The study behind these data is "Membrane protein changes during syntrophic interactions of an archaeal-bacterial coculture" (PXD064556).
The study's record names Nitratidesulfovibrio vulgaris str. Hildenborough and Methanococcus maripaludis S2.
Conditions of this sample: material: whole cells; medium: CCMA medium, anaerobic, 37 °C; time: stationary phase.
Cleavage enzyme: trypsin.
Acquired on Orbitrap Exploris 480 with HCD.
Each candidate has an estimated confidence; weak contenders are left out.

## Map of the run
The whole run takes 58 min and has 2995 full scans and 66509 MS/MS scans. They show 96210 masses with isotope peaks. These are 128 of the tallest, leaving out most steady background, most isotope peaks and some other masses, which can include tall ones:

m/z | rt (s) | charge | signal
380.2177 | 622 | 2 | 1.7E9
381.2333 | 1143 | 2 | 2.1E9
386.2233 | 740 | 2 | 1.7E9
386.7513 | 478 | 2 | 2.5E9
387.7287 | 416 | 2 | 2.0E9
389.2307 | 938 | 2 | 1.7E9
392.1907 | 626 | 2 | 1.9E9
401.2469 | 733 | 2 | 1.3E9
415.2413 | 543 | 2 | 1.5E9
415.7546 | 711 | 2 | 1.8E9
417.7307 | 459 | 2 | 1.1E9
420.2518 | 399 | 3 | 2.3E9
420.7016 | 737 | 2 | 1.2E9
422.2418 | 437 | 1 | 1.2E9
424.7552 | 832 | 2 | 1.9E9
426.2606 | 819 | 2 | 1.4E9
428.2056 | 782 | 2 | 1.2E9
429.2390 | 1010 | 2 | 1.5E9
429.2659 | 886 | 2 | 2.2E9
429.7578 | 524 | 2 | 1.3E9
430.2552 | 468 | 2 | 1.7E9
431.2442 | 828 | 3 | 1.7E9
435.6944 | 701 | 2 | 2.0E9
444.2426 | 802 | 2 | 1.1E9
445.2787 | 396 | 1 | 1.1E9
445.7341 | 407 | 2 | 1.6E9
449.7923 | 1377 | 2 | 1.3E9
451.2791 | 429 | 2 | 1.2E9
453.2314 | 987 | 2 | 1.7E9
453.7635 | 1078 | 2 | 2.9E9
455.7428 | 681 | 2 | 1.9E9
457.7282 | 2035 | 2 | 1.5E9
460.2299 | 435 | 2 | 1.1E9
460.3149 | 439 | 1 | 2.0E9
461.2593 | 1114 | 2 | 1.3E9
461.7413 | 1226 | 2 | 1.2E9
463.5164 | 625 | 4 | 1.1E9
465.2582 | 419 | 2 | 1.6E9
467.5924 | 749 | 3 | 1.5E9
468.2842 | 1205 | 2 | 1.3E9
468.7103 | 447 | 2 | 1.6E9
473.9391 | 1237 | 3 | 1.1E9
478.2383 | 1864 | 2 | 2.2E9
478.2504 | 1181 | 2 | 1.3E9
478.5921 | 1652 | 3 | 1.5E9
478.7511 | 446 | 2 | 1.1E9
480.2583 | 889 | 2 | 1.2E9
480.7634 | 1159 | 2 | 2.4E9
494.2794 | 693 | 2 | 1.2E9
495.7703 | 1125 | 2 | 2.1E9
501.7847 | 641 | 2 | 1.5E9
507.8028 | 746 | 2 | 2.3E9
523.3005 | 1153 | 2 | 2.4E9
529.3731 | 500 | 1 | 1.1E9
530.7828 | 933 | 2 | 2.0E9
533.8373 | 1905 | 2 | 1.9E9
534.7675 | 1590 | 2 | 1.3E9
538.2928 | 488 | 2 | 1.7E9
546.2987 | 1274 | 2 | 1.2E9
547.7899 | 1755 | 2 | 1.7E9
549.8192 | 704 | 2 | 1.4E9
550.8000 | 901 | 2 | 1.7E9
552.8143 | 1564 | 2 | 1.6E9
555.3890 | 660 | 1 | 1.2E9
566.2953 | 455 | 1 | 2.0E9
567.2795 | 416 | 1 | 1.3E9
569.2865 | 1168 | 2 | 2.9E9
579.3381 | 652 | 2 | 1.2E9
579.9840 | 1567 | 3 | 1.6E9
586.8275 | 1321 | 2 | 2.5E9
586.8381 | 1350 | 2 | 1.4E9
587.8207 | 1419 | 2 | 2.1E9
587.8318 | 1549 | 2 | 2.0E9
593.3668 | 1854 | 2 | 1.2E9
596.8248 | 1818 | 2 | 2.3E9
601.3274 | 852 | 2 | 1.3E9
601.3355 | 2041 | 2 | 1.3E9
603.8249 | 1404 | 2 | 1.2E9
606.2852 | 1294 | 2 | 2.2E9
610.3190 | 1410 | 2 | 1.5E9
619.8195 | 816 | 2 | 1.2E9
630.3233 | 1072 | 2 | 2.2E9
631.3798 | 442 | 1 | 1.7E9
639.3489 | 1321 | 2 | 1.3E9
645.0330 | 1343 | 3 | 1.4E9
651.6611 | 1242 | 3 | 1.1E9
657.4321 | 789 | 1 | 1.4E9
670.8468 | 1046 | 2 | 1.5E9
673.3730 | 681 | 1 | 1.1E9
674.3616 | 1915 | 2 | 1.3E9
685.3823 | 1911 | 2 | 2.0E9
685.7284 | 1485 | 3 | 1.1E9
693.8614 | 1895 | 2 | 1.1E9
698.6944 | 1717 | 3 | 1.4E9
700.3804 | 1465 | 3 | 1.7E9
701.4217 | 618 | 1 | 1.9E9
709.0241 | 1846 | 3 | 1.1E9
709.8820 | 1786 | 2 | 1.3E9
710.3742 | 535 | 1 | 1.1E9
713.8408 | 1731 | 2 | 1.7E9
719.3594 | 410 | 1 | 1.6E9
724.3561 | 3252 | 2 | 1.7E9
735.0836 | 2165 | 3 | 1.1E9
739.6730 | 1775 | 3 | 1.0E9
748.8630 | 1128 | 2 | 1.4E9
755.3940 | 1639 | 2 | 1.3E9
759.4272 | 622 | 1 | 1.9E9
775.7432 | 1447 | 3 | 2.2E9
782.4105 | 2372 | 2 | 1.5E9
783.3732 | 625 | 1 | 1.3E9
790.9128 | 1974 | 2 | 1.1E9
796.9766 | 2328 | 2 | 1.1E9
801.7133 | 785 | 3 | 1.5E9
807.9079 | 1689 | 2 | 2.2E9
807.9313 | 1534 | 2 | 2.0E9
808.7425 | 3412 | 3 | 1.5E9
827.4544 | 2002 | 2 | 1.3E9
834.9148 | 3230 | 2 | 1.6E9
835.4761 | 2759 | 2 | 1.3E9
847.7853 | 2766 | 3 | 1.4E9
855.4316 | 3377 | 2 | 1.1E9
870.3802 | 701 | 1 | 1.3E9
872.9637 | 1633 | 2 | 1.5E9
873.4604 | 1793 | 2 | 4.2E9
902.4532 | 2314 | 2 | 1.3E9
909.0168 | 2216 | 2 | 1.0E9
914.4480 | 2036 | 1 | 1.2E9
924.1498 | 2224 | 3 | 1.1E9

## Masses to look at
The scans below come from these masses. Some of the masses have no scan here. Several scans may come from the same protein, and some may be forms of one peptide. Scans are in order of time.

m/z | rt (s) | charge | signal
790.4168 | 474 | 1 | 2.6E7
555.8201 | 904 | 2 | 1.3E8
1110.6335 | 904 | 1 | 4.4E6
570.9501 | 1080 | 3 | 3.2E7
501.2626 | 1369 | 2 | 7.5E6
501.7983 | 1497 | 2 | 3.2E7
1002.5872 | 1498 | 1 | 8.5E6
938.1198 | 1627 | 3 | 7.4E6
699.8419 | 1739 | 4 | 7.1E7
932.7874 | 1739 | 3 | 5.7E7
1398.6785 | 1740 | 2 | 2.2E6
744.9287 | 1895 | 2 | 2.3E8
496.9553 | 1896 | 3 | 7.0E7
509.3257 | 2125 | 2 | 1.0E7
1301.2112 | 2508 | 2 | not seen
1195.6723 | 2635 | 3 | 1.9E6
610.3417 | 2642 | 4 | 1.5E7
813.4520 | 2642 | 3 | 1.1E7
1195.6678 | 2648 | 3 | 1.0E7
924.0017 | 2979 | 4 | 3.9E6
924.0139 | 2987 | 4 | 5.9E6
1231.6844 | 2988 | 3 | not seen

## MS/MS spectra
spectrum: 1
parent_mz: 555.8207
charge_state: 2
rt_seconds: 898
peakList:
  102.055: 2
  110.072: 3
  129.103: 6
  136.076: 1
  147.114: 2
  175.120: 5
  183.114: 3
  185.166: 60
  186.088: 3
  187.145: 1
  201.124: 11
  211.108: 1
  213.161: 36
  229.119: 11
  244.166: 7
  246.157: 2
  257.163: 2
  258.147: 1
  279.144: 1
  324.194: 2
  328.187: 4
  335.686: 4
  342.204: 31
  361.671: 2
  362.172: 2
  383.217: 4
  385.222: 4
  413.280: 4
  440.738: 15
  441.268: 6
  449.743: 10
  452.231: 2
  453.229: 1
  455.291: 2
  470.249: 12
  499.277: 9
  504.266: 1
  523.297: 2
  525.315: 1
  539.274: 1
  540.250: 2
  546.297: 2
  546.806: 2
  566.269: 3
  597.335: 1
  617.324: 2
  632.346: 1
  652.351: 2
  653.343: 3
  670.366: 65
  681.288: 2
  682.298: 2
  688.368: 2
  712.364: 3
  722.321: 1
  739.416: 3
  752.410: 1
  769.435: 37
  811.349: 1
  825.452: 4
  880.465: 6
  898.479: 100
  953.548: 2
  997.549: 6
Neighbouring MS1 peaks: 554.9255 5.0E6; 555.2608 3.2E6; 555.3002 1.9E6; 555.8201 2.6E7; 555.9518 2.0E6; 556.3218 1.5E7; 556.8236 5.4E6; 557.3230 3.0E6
Peak annotations: imm(E) = 102.055, imm(H) = 110.072, y1 = 175.120, internal LS-H2O = 183.114, a2 = 185.166, internal LS = 201.124, internal VE-H2O = 211.108, b2 = 213.161, internal VE = 229.119, y2 = 246.157, y5 2+ = 279.144, b3-H2O = 324.194, internal VEV = 328.187, y6 2+ = 335.686, b3 = 342.204, y3 = 383.217, y7 2+ = 385.222, a4 = 413.280, y8-H2O 2+ = 440.738, b4 = 441.268, y8 2+ = 449.743, y4 = 470.249, y9 2+ = 499.277, y5-H2O = 539.274, y5-NH3 = 540.250, y6-H2O = 652.351, y6-NH3 = 653.343, y6 = 670.366, y7-NH3 = 752.410, y7 = 769.435, y8-H2O = 880.465, y8 = 898.479, y9 = 997.549
Best match: LVEVLSSHAR
Certainty: confident, 99%
Source protein: AhpF family protein/thioredoxin reductase (DVU_0283, Q72FD1, Nitratidesulfovibrio vulgaris)

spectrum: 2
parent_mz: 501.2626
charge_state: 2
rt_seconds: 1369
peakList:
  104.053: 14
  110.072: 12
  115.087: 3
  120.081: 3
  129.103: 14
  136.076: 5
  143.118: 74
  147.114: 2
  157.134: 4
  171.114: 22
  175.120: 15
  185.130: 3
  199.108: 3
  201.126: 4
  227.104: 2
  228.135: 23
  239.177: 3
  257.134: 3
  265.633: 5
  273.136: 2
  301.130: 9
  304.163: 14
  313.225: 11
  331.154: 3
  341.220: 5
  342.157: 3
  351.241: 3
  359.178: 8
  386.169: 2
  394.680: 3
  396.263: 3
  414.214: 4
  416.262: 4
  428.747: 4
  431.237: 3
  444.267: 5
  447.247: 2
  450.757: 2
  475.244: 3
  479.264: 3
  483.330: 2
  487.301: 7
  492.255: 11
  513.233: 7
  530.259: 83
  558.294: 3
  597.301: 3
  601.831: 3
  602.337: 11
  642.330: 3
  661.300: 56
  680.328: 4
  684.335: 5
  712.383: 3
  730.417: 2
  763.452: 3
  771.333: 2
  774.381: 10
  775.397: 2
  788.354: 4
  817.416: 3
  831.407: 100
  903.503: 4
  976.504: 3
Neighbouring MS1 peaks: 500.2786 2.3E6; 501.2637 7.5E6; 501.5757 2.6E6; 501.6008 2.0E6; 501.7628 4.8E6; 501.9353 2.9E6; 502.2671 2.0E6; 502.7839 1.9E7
Peak annotations: imm(M) = 104.053, a2 = 143.118, b2 = 171.114, y1 = 175.120, internal PE-CO = 199.108, internal PE = 227.104, b3 = 228.135, y4 2+ = 265.633, y2 = 304.163, a4 = 313.225, y5 2+ = 331.154, b4 = 341.220, prec-H2O 2+ = 492.255, y4-NH3 = 513.233, y4 = 530.259, y5 = 661.300, y6 = 774.381, y7 = 831.407
Best match: GIGLMPEER
Certainty: confident, 99%
Source protein: AhpF family protein/thioredoxin reductase (DVU_0283, Q72FD1, Nitratidesulfovibrio vulgaris)

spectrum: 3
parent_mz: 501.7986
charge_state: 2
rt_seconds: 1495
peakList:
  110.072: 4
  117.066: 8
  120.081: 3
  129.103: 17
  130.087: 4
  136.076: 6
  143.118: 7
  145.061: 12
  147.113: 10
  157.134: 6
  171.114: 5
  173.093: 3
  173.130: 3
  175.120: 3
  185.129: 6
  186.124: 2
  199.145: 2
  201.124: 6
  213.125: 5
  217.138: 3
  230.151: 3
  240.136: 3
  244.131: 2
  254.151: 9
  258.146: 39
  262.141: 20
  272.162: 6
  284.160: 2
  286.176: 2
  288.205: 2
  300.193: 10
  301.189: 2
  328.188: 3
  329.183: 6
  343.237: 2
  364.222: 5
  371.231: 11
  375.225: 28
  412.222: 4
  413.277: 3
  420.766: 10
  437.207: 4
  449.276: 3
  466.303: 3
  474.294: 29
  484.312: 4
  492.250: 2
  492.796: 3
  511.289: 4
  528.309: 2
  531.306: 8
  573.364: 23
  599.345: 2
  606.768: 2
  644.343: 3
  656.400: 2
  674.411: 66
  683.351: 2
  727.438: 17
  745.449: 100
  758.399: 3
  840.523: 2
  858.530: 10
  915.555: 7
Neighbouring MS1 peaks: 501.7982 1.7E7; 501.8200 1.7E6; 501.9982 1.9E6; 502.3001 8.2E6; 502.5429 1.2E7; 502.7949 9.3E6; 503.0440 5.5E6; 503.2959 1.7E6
Peak annotations: a2 = 117.066, y1-H2O = 129.103, y1-NH3 = 130.087, internal GL-CO = 143.118, b2 = 145.061, y1 = 147.113, internal LA-CO = 157.134, internal GL = 171.114, internal AT = 173.093, internal TV-CO = 173.130, internal LA = 185.129, internal VV = 199.145, internal TV = 201.124, a3 = 230.151, b3-H2O = 240.136, y2-H2O = 244.131, internal ATV-H2O = 254.151, b3 = 258.146, y2 = 262.141, internal ATV = 272.162, internal LAT = 286.176, internal TVV = 300.193, a4 = 301.189, internal VLD = 328.188, b4 = 329.183, y7-H2O 2+ = 364.222, internal ATVV = 371.231, y3 = 375.225, b5-H2O = 412.222, internal TVVL = 413.277, y8-H2O 2+ = 420.766, y9-H2O 2+ = 449.276, y4 = 474.294, prec-H2O 2+ = 492.796, b6-H2O = 511.289, y5 = 573.364, y6-H2O = 656.400, y6 = 674.411, y7-H2O = 727.438, y7 = 745.449, y8-H2O = 840.523, y8 = 858.530, y9 = 915.555
Best match: SGLATVVLDK
Certainty: confident, 99%
Source protein: AhpF family protein/thioredoxin reductase (DVU_0283, Q72FD1, Nitratidesulfovibrio vulgaris)

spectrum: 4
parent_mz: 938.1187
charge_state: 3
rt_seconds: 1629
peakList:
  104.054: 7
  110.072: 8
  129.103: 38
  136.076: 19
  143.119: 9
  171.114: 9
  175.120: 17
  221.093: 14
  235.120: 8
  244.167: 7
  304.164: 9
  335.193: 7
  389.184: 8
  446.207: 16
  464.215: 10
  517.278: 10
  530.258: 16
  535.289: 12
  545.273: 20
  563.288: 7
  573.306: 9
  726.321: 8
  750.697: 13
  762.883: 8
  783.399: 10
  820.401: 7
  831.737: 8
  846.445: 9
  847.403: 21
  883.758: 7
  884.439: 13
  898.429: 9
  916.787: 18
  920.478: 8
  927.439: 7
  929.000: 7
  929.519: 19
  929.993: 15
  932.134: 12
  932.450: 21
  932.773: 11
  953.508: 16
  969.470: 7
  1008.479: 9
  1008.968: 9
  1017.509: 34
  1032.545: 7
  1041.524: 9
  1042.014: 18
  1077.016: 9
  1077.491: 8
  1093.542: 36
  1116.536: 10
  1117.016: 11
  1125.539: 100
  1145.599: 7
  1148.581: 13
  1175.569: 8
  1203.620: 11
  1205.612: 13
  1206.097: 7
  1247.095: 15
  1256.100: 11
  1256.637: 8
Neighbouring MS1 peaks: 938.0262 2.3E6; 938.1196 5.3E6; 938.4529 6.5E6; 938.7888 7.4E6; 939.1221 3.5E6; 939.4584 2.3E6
Against scan 2, this peptide measures about 1810.82 Da heavier. Shared peaks include scan 2's y1, y2 and y4.
Peak annotations: imm(M) = 104.054, imm(H) = 110.072, imm(Y) = 136.076, internal GI-CO = 143.119, internal GI = 171.114, y1 = 175.120, b2 = 221.093, internal PH = 235.120, y2 = 304.164, b5-H2O = 446.207, b5 = 464.215, y4 = 530.258, a6 = 535.289, b6-H2O = 545.273, b6 = 563.288, y10 2+ = 573.306, internal PHTQFD = 726.321, y13 2+ = 762.883, y7-CH4SO = 783.399, y14 2+ = 820.401, y22 3+ = 831.737, y7 = 847.403, y24 3+ = 883.758, b9 = 898.429, prec-CH4SO 3+ = 916.787, prec-NH3 3+ = 932.450, y9-CH4SO = 953.508, y17 2+ = 1008.479, y9 = 1017.509, y18 2+ = 1077.016, y19-CH4SO 2+ = 1093.542, y19-H2O 2+ = 1116.536, y19-NH3 2+ = 1117.016, y19 2+ = 1125.539, y10 = 1145.599, y22 2+ = 1247.095
Best match: YGVGSVPHTQFDESYKGIGLM[Oxidation]PEER
Certainty: confident, 99%
Source protein: AhpF family protein/thioredoxin reductase (DVU_0283, Q72FD1, Nitratidesulfovibrio vulgaris)

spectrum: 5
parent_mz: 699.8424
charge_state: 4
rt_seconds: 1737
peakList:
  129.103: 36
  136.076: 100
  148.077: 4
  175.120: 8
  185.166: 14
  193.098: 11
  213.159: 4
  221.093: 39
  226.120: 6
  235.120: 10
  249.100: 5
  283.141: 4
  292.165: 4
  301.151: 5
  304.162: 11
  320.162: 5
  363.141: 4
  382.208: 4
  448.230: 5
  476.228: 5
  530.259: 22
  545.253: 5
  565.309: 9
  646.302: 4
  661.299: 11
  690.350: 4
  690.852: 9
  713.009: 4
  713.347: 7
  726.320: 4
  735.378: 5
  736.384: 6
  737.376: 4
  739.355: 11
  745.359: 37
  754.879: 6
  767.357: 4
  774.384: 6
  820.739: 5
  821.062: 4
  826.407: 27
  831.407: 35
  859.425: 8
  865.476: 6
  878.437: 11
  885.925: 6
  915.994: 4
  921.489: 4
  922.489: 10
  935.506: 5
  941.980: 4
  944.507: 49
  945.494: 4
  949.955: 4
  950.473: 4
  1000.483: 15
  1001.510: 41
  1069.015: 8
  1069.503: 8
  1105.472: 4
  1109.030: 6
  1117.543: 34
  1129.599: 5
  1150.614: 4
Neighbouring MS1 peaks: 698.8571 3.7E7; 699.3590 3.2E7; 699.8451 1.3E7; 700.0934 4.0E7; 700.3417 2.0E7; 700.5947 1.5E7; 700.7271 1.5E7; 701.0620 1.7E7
Compared with scan 4, this peptide measures about 15.99 Da lighter. Recurring here: that scan's b2, y1, y2 and y4. Shifted by that mass, divided by the ion's charge: scan 4's y7 to 831.407, y9 to 1001.510, y10 to 1129.599, y10 2+ to 565.309, y13 2+ to 754.879.
Peak annotations: imm(Y) = 136.076, y1 = 175.120, a2 = 193.098, b2 = 221.093, internal PH = 235.120, a3 = 292.165, internal GVGS = 301.151, y2 = 304.162, b3 = 320.162, y4 = 530.259, y10 2+ = 565.309, y5 = 661.299, y12 2+ = 690.350, y18 3+ = 713.009, y18 3+ isotope = 713.347, internal PHTQFD = 726.320, y19 3+ = 745.359, y13 2+ = 754.879, y6 = 774.384, y22 3+ = 826.407, y7 = 831.407, y23 3+ = 859.425, y24 3+ = 878.437, y15 2+ = 885.925, y16 2+ = 949.955, y17 2+ = 1000.483, y9 = 1001.510, y18 2+ = 1069.015, y19-NH3 2+ = 1109.030, y19 2+ = 1117.543, y10 = 1129.599
Best match: YGVGSVPHTQFDESYKGIGLMPEER
Certainty: confident, 99%
Source protein: AhpF family protein/thioredoxin reductase (DVU_0283, Q72FD1, Nitratidesulfovibrio vulgaris)

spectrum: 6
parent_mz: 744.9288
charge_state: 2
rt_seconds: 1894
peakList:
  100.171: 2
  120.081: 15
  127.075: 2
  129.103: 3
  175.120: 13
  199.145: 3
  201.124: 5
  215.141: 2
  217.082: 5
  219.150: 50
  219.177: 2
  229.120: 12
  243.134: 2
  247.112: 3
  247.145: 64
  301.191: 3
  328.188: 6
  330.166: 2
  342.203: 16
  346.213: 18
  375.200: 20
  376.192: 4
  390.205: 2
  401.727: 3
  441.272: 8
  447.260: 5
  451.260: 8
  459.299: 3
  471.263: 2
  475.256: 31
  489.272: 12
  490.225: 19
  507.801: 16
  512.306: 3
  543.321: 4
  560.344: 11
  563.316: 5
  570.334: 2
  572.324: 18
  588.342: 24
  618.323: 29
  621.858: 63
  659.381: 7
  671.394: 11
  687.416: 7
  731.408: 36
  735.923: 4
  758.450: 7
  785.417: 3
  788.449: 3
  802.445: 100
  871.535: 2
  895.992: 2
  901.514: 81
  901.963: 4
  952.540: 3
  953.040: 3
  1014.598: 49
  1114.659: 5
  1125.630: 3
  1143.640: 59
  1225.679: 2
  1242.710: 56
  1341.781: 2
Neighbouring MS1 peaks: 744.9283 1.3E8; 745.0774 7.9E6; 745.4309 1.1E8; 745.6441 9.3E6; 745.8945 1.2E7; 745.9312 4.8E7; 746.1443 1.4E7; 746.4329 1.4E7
Peak annotations: imm(F) = 120.081, y1 = 175.120, internal VV = 199.145, internal VE-CO = 201.124, internal EL-CO = 215.141, a2 = 219.150, internal VE = 229.120, internal EL = 243.134, b2 = 247.145, internal VVE = 328.188, internal VEL = 342.203, b3 = 346.213, y3 = 375.200, y7 2+ = 401.727, internal VVEL = 441.272, a4 = 447.260, y8 2+ = 451.260, b4 = 475.256, y4 = 490.225, y9 2+ = 507.801, a5 = 560.344, y10-H2O 2+ = 563.316, b5-H2O = 570.334, y10 2+ = 572.324, b5 = 588.342, y5 = 618.323, y11 2+ = 621.858, y12 2+ = 671.394, b6 = 687.416, y6 = 731.408, prec-H2O 2+ = 735.923, b7 = 758.450, y7-NH3 = 785.417, y7 = 802.445, b8 = 871.535, y8 = 901.514, y9 = 1014.598, b10 = 1114.659, y10-H2O = 1125.630, y10 = 1143.640, y11-NH3 = 1225.679, y11 = 1242.710, y12 = 1341.781
Best match: FVVELVALKDAER
Certainty: confident, 99%
Source protein: AhpF family protein/thioredoxin reductase (DVU_0283, Q72FD1, Nitratidesulfovibrio vulgaris)

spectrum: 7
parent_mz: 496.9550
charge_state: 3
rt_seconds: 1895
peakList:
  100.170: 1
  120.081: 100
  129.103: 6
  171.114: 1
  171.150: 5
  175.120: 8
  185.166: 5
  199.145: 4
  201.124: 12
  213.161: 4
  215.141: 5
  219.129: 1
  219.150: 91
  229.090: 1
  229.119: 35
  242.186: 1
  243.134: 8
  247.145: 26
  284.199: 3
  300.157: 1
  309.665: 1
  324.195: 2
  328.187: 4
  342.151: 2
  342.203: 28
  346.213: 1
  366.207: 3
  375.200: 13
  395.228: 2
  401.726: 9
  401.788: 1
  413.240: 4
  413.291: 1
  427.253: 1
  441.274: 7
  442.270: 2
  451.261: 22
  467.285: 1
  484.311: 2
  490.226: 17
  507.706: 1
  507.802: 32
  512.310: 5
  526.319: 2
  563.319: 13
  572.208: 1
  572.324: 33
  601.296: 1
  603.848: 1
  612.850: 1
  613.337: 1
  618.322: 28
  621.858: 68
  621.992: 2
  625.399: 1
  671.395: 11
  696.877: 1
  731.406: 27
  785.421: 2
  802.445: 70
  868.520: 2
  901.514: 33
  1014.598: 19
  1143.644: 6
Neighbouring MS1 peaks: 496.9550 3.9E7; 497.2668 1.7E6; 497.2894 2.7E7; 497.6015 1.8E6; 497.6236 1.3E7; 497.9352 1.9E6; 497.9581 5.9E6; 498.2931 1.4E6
Same neutral mass as scan 6, in a different charge state and at about the same time. Shared peaks include that scan's y8, y8 2+, y9, y9 2+, y10, y10 2+, y11 2+ and y12 2+.
Peak annotations: imm(F) = 120.081, internal VA = 171.114, internal VV-CO = 171.150, y1 = 175.120, internal LV-CO = 185.166, internal VV = 199.145, internal VE-CO = 201.124, internal LV = 213.161, internal EL-CO = 215.141, a2 = 219.150, internal VE = 229.119, internal LK = 242.186, internal EL = 243.134, b2 = 247.145, internal LVA = 284.199, y5 2+ = 309.665, internal VEL-H2O = 324.195, internal VVE = 328.187, internal VEL = 342.203, b3 = 346.213, y6 2+ = 366.207, y3 = 375.200, y7 2+ = 401.726, internal ELVA = 413.240, internal VVEL = 441.274, y8 2+ = 451.261, y4 = 490.226, y9 2+ = 507.802, y10-H2O 2+ = 563.319, y10 2+ = 572.324, y5-NH3 = 601.296, y11-H2O 2+ = 612.850, y5 = 618.322, y11 2+ = 621.858, y12 2+ = 671.395, y6 = 731.406, y7-NH3 = 785.421, y7 = 802.445, y8 = 901.514, y9 = 1014.598, y10 = 1143.644
Best match: FVVELVALKDAER
Certainty: confident, 99%
Source protein: AhpF family protein/thioredoxin reductase (DVU_0283, Q72FD1, Nitratidesulfovibrio vulgaris)

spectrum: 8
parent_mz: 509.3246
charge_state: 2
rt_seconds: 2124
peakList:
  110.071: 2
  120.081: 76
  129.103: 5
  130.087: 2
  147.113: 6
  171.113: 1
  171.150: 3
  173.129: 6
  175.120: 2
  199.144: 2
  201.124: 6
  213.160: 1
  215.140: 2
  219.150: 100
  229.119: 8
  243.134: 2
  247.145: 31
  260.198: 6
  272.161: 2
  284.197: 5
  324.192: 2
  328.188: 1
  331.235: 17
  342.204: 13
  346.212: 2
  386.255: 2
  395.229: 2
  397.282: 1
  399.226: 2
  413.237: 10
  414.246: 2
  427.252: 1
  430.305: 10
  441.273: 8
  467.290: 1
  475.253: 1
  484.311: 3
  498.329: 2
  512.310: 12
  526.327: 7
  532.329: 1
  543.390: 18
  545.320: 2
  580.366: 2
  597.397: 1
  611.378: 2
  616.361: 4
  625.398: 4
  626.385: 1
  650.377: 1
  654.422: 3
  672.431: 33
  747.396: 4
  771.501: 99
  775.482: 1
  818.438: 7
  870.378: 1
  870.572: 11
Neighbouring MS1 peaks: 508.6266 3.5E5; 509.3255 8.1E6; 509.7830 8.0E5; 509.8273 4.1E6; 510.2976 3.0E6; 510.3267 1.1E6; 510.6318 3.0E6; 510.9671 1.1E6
Relative to scan 6, this peptide measures about 471.21 Da lighter. The peaks in common include scan 6's b2, b3 and b4. Shifted by that mass: scan 6's y5 to 147.113 (y1 here), y6 to 260.198 (y2 here), y7 to 331.235 (y3 here), y8 to 430.305 (y4 here), y9 to 543.390 (y5 here).
Peak annotations: imm(F) = 120.081, y1-H2O = 129.103, y1-NH3 = 130.087, y1 = 147.113, internal VA = 171.113, internal VV-CO = 171.150, internal VV = 199.144, internal VE-CO = 201.124, internal LV = 213.160, internal EL-CO = 215.140, a2 = 219.150, internal VE = 229.119, internal EL = 243.134, b2 = 247.145, y2 = 260.198, internal LVA = 284.197, internal VEL-H2O = 324.192, internal VVE = 328.188, y3 = 331.235, internal VEL = 342.204, b3 = 346.212, y7 2+ = 386.255, internal LVAL = 397.282, y4 = 430.305, internal VVEL = 441.273, b4 = 475.253, y5 = 543.390, y6-H2O = 654.422, y6 = 672.431, y7 = 771.501, y8 = 870.572
Best match: FVVELVALK
Certainty: confident, 99%
Source protein: AhpF family protein/thioredoxin reductase (DVU_0283, Q72FD1, Nitratidesulfovibrio vulgaris)

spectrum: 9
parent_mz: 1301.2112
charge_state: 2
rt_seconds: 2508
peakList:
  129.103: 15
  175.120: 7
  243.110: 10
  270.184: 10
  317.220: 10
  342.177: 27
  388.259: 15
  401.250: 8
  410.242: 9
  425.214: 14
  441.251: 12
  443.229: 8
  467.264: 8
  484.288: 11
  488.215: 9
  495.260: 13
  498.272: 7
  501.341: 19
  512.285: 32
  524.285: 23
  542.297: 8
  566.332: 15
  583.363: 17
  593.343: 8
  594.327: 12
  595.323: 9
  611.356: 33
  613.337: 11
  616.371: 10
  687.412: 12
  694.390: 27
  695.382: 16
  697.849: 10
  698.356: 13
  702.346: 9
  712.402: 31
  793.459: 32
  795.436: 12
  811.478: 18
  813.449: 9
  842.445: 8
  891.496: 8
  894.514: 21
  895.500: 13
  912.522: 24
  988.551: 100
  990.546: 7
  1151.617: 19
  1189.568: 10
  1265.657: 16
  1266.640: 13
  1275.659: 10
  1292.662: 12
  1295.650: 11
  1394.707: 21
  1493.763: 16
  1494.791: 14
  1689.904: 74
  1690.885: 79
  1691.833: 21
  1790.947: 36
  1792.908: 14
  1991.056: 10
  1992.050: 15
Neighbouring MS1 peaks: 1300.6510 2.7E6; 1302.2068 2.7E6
Peak annotations: y1-H2O = 129.103, internal GGQ = 243.110, b3 = 270.184, y3 = 317.220, internal VGGQ = 342.177, y4 = 388.259, a6 = 484.288, internal PGFAD = 488.215, b6-NH3 = 495.260, y5 = 501.341, b6 = 512.285, a7 = 583.363, b7-H2O = 593.343, b7-NH3 = 594.327, b7 = 611.356, y6 = 616.371, y7 = 687.412, b8-H2O = 694.390, b8-NH3 = 695.382, y13 2+ = 697.849, y13 2+ isotope = 698.356, internal PVVENY = 702.346, b8 = 712.402, b9-H2O = 793.459, b9 = 811.478, y9 = 891.496, b10-H2O = 894.514, b10-NH3 = 895.500, b10 = 912.522, y10 = 988.551, y11 = 1151.617, y12 = 1265.657, y13 = 1394.707, y14 = 1493.763, y16 = 1689.904, y17 = 1790.947, y19 = 1991.056, y19 isotope = 1992.050
Best match: GIVGGQVTVTPVVENYPGFADIAGIK
Certainty: confident, 99%
Source protein: AhpF family protein/thioredoxin reductase (DVU_0283, Q72FD1, Nitratidesulfovibrio vulgaris)

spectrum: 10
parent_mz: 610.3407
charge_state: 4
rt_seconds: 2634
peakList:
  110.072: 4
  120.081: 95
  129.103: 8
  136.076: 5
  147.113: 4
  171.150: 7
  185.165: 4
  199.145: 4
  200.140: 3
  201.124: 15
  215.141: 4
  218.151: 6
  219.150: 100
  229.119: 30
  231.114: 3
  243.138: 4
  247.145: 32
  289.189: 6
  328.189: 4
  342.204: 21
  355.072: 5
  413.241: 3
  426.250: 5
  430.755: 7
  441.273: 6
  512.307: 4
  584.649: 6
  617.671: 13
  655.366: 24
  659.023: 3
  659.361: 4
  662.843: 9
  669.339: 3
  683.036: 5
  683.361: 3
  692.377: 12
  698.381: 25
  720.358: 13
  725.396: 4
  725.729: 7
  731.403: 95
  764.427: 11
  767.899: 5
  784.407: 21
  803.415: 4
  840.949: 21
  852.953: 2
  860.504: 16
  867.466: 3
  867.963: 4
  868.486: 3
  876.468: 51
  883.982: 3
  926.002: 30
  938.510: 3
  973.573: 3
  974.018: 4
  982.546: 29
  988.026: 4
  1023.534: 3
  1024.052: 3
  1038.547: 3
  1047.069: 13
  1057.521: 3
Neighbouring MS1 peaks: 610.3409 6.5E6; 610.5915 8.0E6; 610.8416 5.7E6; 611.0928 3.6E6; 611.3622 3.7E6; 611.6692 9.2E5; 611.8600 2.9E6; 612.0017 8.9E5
Relative to scan 7, this peptide measures about 949.49 Da heavier. Recurring here: scan 7's b2. Shifted by that mass, divided by the ion's charge: that scan's y5 2+ to 784.407 (y13 2+ here), y6 2+ to 840.949 (y14 2+ here), y7 2+ to 876.468 (y15 2+ here), y8 2+ to 926.002 (y16 2+ here), y9 2+ to 982.546 (y17 2+ here).
Peak annotations: imm(H) = 110.072, imm(F) = 120.081, y1-H2O = 129.103, y1 = 147.113, internal VV-CO = 171.150, internal VV = 199.145, y2-H2O = 200.140, y2-NH3 = 201.124, internal EL-CO = 215.141, y2 = 218.151, a2 = 219.150, internal VE = 229.119, internal EL = 243.138, b2 = 247.145, y3 = 289.189, internal VVE = 328.189, internal VEL = 342.204, internal ELVA = 413.241, y4 = 426.250, internal VVEL = 441.273, y15 3+ = 584.649, y16 3+ = 617.671, y17 3+ = 655.366, y11 2+ = 662.843, y6 = 669.339, y18 3+ = 698.381, y12 2+ = 720.358, y19 3+ = 731.403, y20 3+ = 764.427, y13 2+ = 784.407, y14 2+ = 840.949, y15-H2O 2+ = 867.466, y15-NH3 2+ = 867.963, y15 2+ = 876.468, y16 2+ = 926.002, y17 2+ = 982.546, y18-NH3 2+ = 1038.547, y18 2+ = 1047.069
Best match: FVVELVALKDAERWLNEHAAK
Certainty: confident, 99%
Source protein: AhpF family protein/thioredoxin reductase (DVU_0283, Q72FD1, Nitratidesulfovibrio vulgaris)

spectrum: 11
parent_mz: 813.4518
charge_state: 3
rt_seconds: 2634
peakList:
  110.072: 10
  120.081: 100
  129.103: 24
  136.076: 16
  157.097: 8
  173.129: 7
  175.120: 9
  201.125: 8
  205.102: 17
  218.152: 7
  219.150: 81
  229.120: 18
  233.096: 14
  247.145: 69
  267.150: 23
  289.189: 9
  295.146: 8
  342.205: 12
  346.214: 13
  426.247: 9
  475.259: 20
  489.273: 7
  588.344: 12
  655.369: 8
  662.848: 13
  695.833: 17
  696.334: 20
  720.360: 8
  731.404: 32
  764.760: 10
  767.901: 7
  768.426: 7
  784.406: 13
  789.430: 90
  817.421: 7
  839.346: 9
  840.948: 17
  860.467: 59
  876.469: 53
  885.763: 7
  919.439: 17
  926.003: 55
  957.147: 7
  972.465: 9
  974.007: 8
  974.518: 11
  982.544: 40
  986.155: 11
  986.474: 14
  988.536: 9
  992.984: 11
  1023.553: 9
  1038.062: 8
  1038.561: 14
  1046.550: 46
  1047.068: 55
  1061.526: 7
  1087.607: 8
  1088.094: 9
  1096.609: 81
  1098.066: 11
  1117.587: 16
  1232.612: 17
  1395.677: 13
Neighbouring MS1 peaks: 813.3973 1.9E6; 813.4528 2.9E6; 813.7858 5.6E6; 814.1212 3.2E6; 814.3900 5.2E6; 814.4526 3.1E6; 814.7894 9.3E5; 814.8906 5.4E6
Same neutral mass as scan 10, in a different charge state and at about the same time. Recurring here: that scan's y12 2+, y13 2+, y14 2+, y15 2+, y16 2+, y17 2+, y18 2+ and y19 3+.
Peak annotations: imm(H) = 110.072, imm(F) = 120.081, y1-H2O = 129.103, y2-NH3 = 201.125, y2 = 218.152, a2 = 219.150, internal VE = 229.120, b2 = 247.145, y3 = 289.189, internal VEL = 342.205, b3 = 346.214, y4 = 426.247, b4 = 475.259, b5 = 588.344, y11 2+ = 662.848, y12 2+ = 720.360, y19 3+ = 731.404, y13 2+ = 784.406, y14 2+ = 840.948, y15 2+ = 876.469, y16 2+ = 926.003, y17 2+ = 982.544, y18-H2O 2+ = 1038.062, y18-NH3 2+ = 1038.561, y18 2+ = 1047.068, y19-H2O 2+ = 1087.607, y19-NH3 2+ = 1088.094, y19 2+ = 1096.609
Best match: FVVELVALKDAERWLNEHAAK
Certainty: confident, 99%
Source protein: AhpF family protein/thioredoxin reductase (DVU_0283, Q72FD1, Nitratidesulfovibrio vulgaris)
Probable co-eluting peptide: TMYDAWAPALDAFR (2+), giving y1 = 175.120, b2 = 233.096, y7 = 789.430, b7 = 839.346, y8 = 860.467, y9 = 1046.550, y10 = 1117.587, y11 = 1232.612, y12 = 1395.677

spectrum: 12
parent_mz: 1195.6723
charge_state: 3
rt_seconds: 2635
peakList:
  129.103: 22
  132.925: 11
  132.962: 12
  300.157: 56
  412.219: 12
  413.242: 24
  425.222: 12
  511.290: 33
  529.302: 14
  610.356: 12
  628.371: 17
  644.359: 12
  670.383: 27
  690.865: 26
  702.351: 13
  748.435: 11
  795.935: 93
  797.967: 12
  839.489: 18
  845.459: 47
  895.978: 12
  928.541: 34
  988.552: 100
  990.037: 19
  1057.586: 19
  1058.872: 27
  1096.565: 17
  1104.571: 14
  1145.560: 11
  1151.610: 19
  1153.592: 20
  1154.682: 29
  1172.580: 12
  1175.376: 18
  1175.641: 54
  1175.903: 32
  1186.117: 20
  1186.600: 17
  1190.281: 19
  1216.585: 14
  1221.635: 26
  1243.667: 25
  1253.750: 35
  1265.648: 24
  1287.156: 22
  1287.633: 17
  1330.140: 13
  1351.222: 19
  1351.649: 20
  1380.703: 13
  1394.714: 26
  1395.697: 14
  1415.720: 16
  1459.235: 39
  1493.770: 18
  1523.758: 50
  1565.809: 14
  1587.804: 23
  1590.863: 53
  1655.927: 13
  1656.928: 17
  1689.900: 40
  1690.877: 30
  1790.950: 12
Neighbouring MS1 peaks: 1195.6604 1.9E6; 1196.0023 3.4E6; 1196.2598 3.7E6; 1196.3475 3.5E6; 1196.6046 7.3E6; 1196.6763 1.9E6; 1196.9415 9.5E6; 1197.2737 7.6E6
Relative to scan 9, this peptide measures about 983.59 Da heavier. Shared peaks include that scan's y10, y11, y12, y13, y14, y16 and y17. Moved by the same mass: scan 9's b3 to 1253.750 (b13 here).
Peak annotations: y1-H2O = 129.103, b5-H2O = 412.219, b6-H2O = 511.290, b6 = 529.302, b7-H2O = 610.356, b7 = 628.371, y7-NH3 = 670.383, internal PVVENY = 702.351, b16 2+ = 748.435, b17 2+ = 797.967, b18-H2O 2+ = 839.489, y16 2+ = 845.459, y17 2+ = 895.978, y10 = 988.552, y11 = 1151.610, b12 = 1154.682, b13 = 1253.750, y12 = 1265.648, y13 = 1394.714, y14 = 1493.770, b32-NH3 2+ = 1590.863, y33-NH3 2+ = 1655.927, y16 = 1689.900, y17 = 1790.950
Best match: SGLATVVLDKGIVGGQVTVTPVVENYPGFADIAGIK
Certainty: fairly confident, 90%
Source protein: AhpF family protein/thioredoxin reductase (DVU_0283, Q72FD1, Nitratidesulfovibrio vulgaris)
Probable co-eluting peptide: DALLKESEQMAYNDAAFVPLHWEPLSWAARK (3+), giving b3 = 300.157, b4 = 413.242, y8 = 928.541, y9 = 1057.586, b10 = 1145.560, y10 = 1243.667

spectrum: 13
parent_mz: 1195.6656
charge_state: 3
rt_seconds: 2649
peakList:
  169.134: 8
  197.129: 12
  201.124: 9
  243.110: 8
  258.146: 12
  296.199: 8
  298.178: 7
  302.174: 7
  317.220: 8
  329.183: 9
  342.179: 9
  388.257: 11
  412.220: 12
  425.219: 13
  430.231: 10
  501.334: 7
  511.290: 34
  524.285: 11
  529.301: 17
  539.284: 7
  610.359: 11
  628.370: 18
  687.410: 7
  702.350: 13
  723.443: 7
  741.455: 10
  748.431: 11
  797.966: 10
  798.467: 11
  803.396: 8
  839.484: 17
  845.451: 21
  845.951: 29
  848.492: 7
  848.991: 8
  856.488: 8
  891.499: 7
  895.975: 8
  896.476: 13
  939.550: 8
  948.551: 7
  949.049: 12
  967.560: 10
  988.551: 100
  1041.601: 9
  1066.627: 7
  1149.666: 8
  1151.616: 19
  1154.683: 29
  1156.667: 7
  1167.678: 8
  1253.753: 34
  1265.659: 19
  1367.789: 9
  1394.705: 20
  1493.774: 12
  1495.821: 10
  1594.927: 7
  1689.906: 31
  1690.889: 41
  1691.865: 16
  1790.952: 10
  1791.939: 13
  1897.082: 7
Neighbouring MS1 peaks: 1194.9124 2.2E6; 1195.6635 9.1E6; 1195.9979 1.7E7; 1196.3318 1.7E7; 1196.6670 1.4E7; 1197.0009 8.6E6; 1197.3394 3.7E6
Same precursor as scan 12 and at about the same time. Recurring here: that scan's y11, y12, y13, y14, y16, y16 2+, y17 and y17 2+.
Peak annotations: internal PV-CO = 169.134, internal PV = 197.129, internal TV = 201.124, internal GGQ = 243.110, b3 = 258.146, internal PVV = 296.199, internal VTP = 298.178, internal TVT = 302.174, y3 = 317.220, b4 = 329.183, internal VGGQ = 342.179, y4 = 388.257, b5-H2O = 412.220, b5 = 430.231, b6-H2O = 511.290, b6 = 529.301, internal PVVEN = 539.284, b7-H2O = 610.359, b7 = 628.370, y7 = 687.410, internal PVVENY = 702.350, b8-H2O = 723.443, b8 = 741.455, b16 2+ = 748.431, b17 2+ = 797.966, b17 2+ isotope = 798.467, b18-H2O 2+ = 839.484, y16 2+ = 845.451, y16 2+ isotope = 845.951, b18 2+ = 848.492, b18 2+ isotope = 848.991, b9 = 856.488, y9 = 891.499, y17 2+ = 895.975, y17 2+ isotope = 896.476, b20-H2O 2+ = 939.550, b20 2+ = 948.551, b20 2+ isotope = 949.049, b10-NH3 = 967.560, y10 = 988.551, b11 = 1041.601, y11 = 1151.616, b12 = 1154.683, b13 = 1253.753, y12 = 1265.659, b15 = 1367.789, y13 = 1394.705, y14 = 1493.774, b17 = 1594.927, y16 = 1689.906, y17 = 1790.952
Best match: SGLATVVLDKGIVGGQVTVTPVVENYPGFADIAGIK
Certainty: confident, 99%
Source protein: AhpF family protein/thioredoxin reductase (DVU_0283, Q72FD1, Nitratidesulfovibrio vulgaris)

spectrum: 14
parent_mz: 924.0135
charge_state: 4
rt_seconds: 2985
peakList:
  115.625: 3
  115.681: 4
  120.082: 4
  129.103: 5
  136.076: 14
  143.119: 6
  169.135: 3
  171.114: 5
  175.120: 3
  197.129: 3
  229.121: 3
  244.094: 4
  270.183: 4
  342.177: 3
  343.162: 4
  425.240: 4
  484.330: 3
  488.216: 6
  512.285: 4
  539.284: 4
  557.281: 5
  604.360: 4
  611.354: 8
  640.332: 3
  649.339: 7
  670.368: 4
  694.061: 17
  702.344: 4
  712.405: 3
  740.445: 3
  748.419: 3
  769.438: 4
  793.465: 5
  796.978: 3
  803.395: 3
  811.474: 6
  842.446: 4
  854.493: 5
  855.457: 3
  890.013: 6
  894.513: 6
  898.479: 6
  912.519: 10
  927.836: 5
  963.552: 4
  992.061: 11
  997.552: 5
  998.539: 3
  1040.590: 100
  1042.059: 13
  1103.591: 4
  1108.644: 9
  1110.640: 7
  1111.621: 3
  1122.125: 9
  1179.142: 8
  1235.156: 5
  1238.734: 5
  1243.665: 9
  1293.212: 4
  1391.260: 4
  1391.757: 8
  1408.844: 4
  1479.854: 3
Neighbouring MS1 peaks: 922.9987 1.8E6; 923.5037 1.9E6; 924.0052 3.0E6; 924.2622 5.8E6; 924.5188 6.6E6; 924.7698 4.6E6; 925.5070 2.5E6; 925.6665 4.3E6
Against scan 9, the neutral mass is about 1091.62 Da heavier. The peaks in common include scan 9's b3, b6, b7, b8, b9 and b10. Moved by the same mass, divided by the ion's charge: scan 9's y3 to 1408.844 (y13 here), y4 to 1479.854 (y14 here), y13 2+ to 1243.665 (y23 2+ here).
Peak annotations: imm(F) = 120.082, imm(Y) = 136.076, a2 = 143.119, internal PV-CO = 169.135, b2 = 171.114, y1 = 175.120, internal PV = 197.129, internal VE = 229.121, internal EN = 244.094, b3 = 270.183, internal VGGQ = 342.177, internal VEN = 343.162, internal PVVE = 425.240, internal PGFAD = 488.216, b6 = 512.285, internal PVVEN = 539.284, y5 = 557.281, b7 = 611.354, y6 = 670.368, y20 3+ = 694.061, b8 = 712.405, y14 2+ = 740.445, y21 3+ = 748.419, y7 = 769.438, b9-H2O = 793.465, y15 2+ = 796.978, b9 = 811.474, y16 2+ = 854.493, y17 2+ = 890.013, b10-H2O = 894.513, y8 = 898.479, b10 = 912.519, y26 3+ = 927.836, y18 2+ = 963.552, y19 2+ = 992.061, y9 = 997.552, y20 2+ = 1040.590, b12 = 1108.644, y10 = 1110.640, y21 2+ = 1122.125, y22 2+ = 1179.142, y23-NH3 2+ = 1235.156, y11 = 1238.734, y23 2+ = 1243.665, y24 2+ = 1293.212, y26 2+ = 1391.260, y26 2+ isotope = 1391.757, y13 = 1408.844, y14 = 1479.854
Best match: GIVGGQVTVTPVVENYPGFADIAGIKLVEVLSSHAR
Certainty: confident, 99%
Source protein: AhpF family protein/thioredoxin reductase (DVU_0283, Q72FD1, Nitratidesulfovibrio vulgaris)

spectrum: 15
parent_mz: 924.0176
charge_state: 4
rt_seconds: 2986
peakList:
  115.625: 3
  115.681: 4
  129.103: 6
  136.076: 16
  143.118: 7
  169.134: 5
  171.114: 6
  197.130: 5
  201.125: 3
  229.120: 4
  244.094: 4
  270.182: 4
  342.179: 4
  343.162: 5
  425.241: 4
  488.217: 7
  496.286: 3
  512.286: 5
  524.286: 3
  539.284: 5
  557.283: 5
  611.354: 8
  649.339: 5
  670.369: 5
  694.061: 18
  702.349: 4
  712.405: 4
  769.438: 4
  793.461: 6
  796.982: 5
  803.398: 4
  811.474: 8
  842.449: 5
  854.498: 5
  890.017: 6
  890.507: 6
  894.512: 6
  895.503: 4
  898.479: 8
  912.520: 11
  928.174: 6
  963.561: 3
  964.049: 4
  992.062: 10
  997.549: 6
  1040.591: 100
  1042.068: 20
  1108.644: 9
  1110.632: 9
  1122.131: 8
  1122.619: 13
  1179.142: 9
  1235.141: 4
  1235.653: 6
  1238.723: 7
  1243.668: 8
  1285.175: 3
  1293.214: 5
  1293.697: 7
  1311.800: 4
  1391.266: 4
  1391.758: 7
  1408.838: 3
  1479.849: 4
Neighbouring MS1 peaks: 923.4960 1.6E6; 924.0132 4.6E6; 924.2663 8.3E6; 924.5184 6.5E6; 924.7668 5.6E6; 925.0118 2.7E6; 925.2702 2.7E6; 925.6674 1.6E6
The same precursor as scan 14 and at about the same time. Shared peaks include that scan's y18 2+, y19 2+, y20 2+, y20 3+, y21 2+, y22 2+, y23 2+ and y26 2+.
Peak annotations: imm(Y) = 136.076, a2 = 143.118, internal PV-CO = 169.134, b2 = 171.114, internal PV = 197.130, internal VT = 201.125, internal VE = 229.120, internal EN = 244.094, b3 = 270.182, internal VGGQ = 342.179, internal VEN = 343.162, internal PVVE = 425.241, internal PGFAD = 488.217, b6 = 512.286, internal PVVEN = 539.284, y5 = 557.283, b7 = 611.354, y6 = 670.369, y20 3+ = 694.061, internal PVVENY = 702.349, b8 = 712.405, y7 = 769.438, b9-H2O = 793.461, y15 2+ = 796.982, b9 = 811.474, y16 2+ = 854.498, y17 2+ = 890.017, b10-H2O = 894.512, b10-NH3 = 895.503, y8 = 898.479, b10 = 912.520, y18 2+ = 963.561, y19 2+ = 992.062, y9 = 997.549, y20 2+ = 1040.591, b12 = 1108.644, y10 = 1110.632, y21 2+ = 1122.131, y22 2+ = 1179.142, y23-NH3 2+ = 1235.141, y11 = 1238.723, y23 2+ = 1243.668, y26 2+ = 1391.266, y26 2+ isotope = 1391.758, y13 = 1408.838
Best match: GIVGGQVTVTPVVENYPGFADIAGIKLVEVLSSHAR
Certainty: fairly confident, 90%
Source protein: AhpF family protein/thioredoxin reductase (DVU_0283, Q72FD1, Nitratidesulfovibrio vulgaris)

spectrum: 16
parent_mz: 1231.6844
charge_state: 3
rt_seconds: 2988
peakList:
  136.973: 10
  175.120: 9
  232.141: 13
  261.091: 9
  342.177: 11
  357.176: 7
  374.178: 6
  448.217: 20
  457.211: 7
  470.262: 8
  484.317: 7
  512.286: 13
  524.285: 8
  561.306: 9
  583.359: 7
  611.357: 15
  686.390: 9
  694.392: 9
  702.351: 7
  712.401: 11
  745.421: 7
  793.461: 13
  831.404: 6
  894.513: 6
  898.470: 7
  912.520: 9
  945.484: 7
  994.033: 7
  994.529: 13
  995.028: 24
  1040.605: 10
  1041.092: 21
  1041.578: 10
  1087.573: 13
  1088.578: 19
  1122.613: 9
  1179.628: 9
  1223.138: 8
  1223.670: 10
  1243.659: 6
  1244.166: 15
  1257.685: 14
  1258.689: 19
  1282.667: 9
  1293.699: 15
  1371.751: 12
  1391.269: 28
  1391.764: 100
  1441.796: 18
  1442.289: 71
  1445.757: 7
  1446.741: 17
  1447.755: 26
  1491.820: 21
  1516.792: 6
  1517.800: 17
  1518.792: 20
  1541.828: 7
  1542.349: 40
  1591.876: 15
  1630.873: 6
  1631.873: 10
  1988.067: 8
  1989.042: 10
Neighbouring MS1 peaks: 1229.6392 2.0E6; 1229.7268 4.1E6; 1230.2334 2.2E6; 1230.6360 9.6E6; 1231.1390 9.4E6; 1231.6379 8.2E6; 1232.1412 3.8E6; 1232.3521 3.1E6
Same neutral mass as scan 14, at another charge and at about the same time. Recurring here: scan 14's b7, b8, b10, y1, y8, y20 2+, y23 2+ and y26 2+.
Peak annotations: y1 = 175.120, b6 = 512.286, a7 = 583.359, b7 = 611.357, b8-H2O = 694.392, b8 = 712.401, b9-H2O = 793.461, b10-H2O = 894.513, y8 = 898.470, b10 = 912.520, y20 2+ = 1040.605, y23 2+ = 1243.659, y23 2+ isotope = 1244.166, y26 2+ = 1391.269, y27 2+ = 1441.796, y29 2+ = 1541.828
Best match: GIVGGQVTVTPVVENYPGFADIAGIKLVEVLSSHAR
Certainty: tentative, 60%
Source protein: AhpF family protein/thioredoxin reductase (DVU_0283, Q72FD1, Nitratidesulfovibrio vulgaris), if the peptide is right

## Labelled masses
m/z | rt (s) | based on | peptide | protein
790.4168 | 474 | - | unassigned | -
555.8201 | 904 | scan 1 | LVEVLSSHAR | AhpF family protein/thioredoxin reductase (Q72FD1)
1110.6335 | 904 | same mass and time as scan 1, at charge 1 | LVEVLSSHAR | AhpF family protein/thioredoxin reductase (Q72FD1)
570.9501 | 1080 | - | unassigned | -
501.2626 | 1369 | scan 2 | GIGLMPEER | AhpF family protein/thioredoxin reductase (Q72FD1)
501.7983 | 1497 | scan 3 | SGLATVVLDK | AhpF family protein/thioredoxin reductase (Q72FD1)
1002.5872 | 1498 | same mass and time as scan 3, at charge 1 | SGLATVVLDK | AhpF family protein/thioredoxin reductase (Q72FD1)
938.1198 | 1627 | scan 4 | YGVGSVPHTQFDESYKGIGLM[Oxidation]PEER | AhpF family protein/thioredoxin reductase (Q72FD1)
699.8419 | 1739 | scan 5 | YGVGSVPHTQFDESYKGIGLMPEER | AhpF family protein/thioredoxin reductase (Q72FD1)
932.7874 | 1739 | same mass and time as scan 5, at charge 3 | YGVGSVPHTQFDESYKGIGLMPEER | AhpF family protein/thioredoxin reductase (Q72FD1)
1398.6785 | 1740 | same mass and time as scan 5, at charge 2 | YGVGSVPHTQFDESYKGIGLMPEER | AhpF family protein/thioredoxin reductase (Q72FD1)
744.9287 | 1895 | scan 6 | FVVELVALKDAER | AhpF family protein/thioredoxin reductase (Q72FD1)
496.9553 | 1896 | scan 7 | FVVELVALKDAER | AhpF family protein/thioredoxin reductase (Q72FD1)
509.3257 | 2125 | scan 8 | FVVELVALK | AhpF family protein/thioredoxin reductase (Q72FD1)
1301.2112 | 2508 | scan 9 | GIVGGQVTVTPVVENYPGFADIAGIK | AhpF family protein/thioredoxin reductase (Q72FD1)
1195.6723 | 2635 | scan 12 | SGLATVVLDKGIVGGQVTVTPVVENYPGFADIAGIK | AhpF family protein/thioredoxin reductase (Q72FD1)
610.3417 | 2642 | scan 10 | FVVELVALKDAERWLNEHAAK | AhpF family protein/thioredoxin reductase (Q72FD1)
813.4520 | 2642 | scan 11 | FVVELVALKDAERWLNEHAAK | AhpF family protein/thioredoxin reductase (Q72FD1)
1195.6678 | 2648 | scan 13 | SGLATVVLDKGIVGGQVTVTPVVENYPGFADIAGIK | AhpF family protein/thioredoxin reductase (Q72FD1)
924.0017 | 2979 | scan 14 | GIVGGQVTVTPVVENYPGFADIAGIKLVEVLSSHAR | AhpF family protein/thioredoxin reductase (Q72FD1)
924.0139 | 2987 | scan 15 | GIVGGQVTVTPVVENYPGFADIAGIKLVEVLSSHAR | AhpF family protein/thioredoxin reductase (Q72FD1)
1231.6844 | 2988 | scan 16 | GIVGGQVTVTPVVENYPGFADIAGIKLVEVLSSHAR (uncertain) | AhpF family protein/thioredoxin reductase (Q72FD1), if the peptide is right

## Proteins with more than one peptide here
- Scans 1, 2, 3, 4, 5, 6, 7, 8, 9, 10, 11, 12, 13, 14 and 15: 10 peptides of AhpF family protein/thioredoxin reductase (DVU_0283, Q72FD1, Nitratidesulfovibrio vulgaris). These scans cover residues 287-332 and 376-421 of its 661 residues. Scan 16 may belong here too.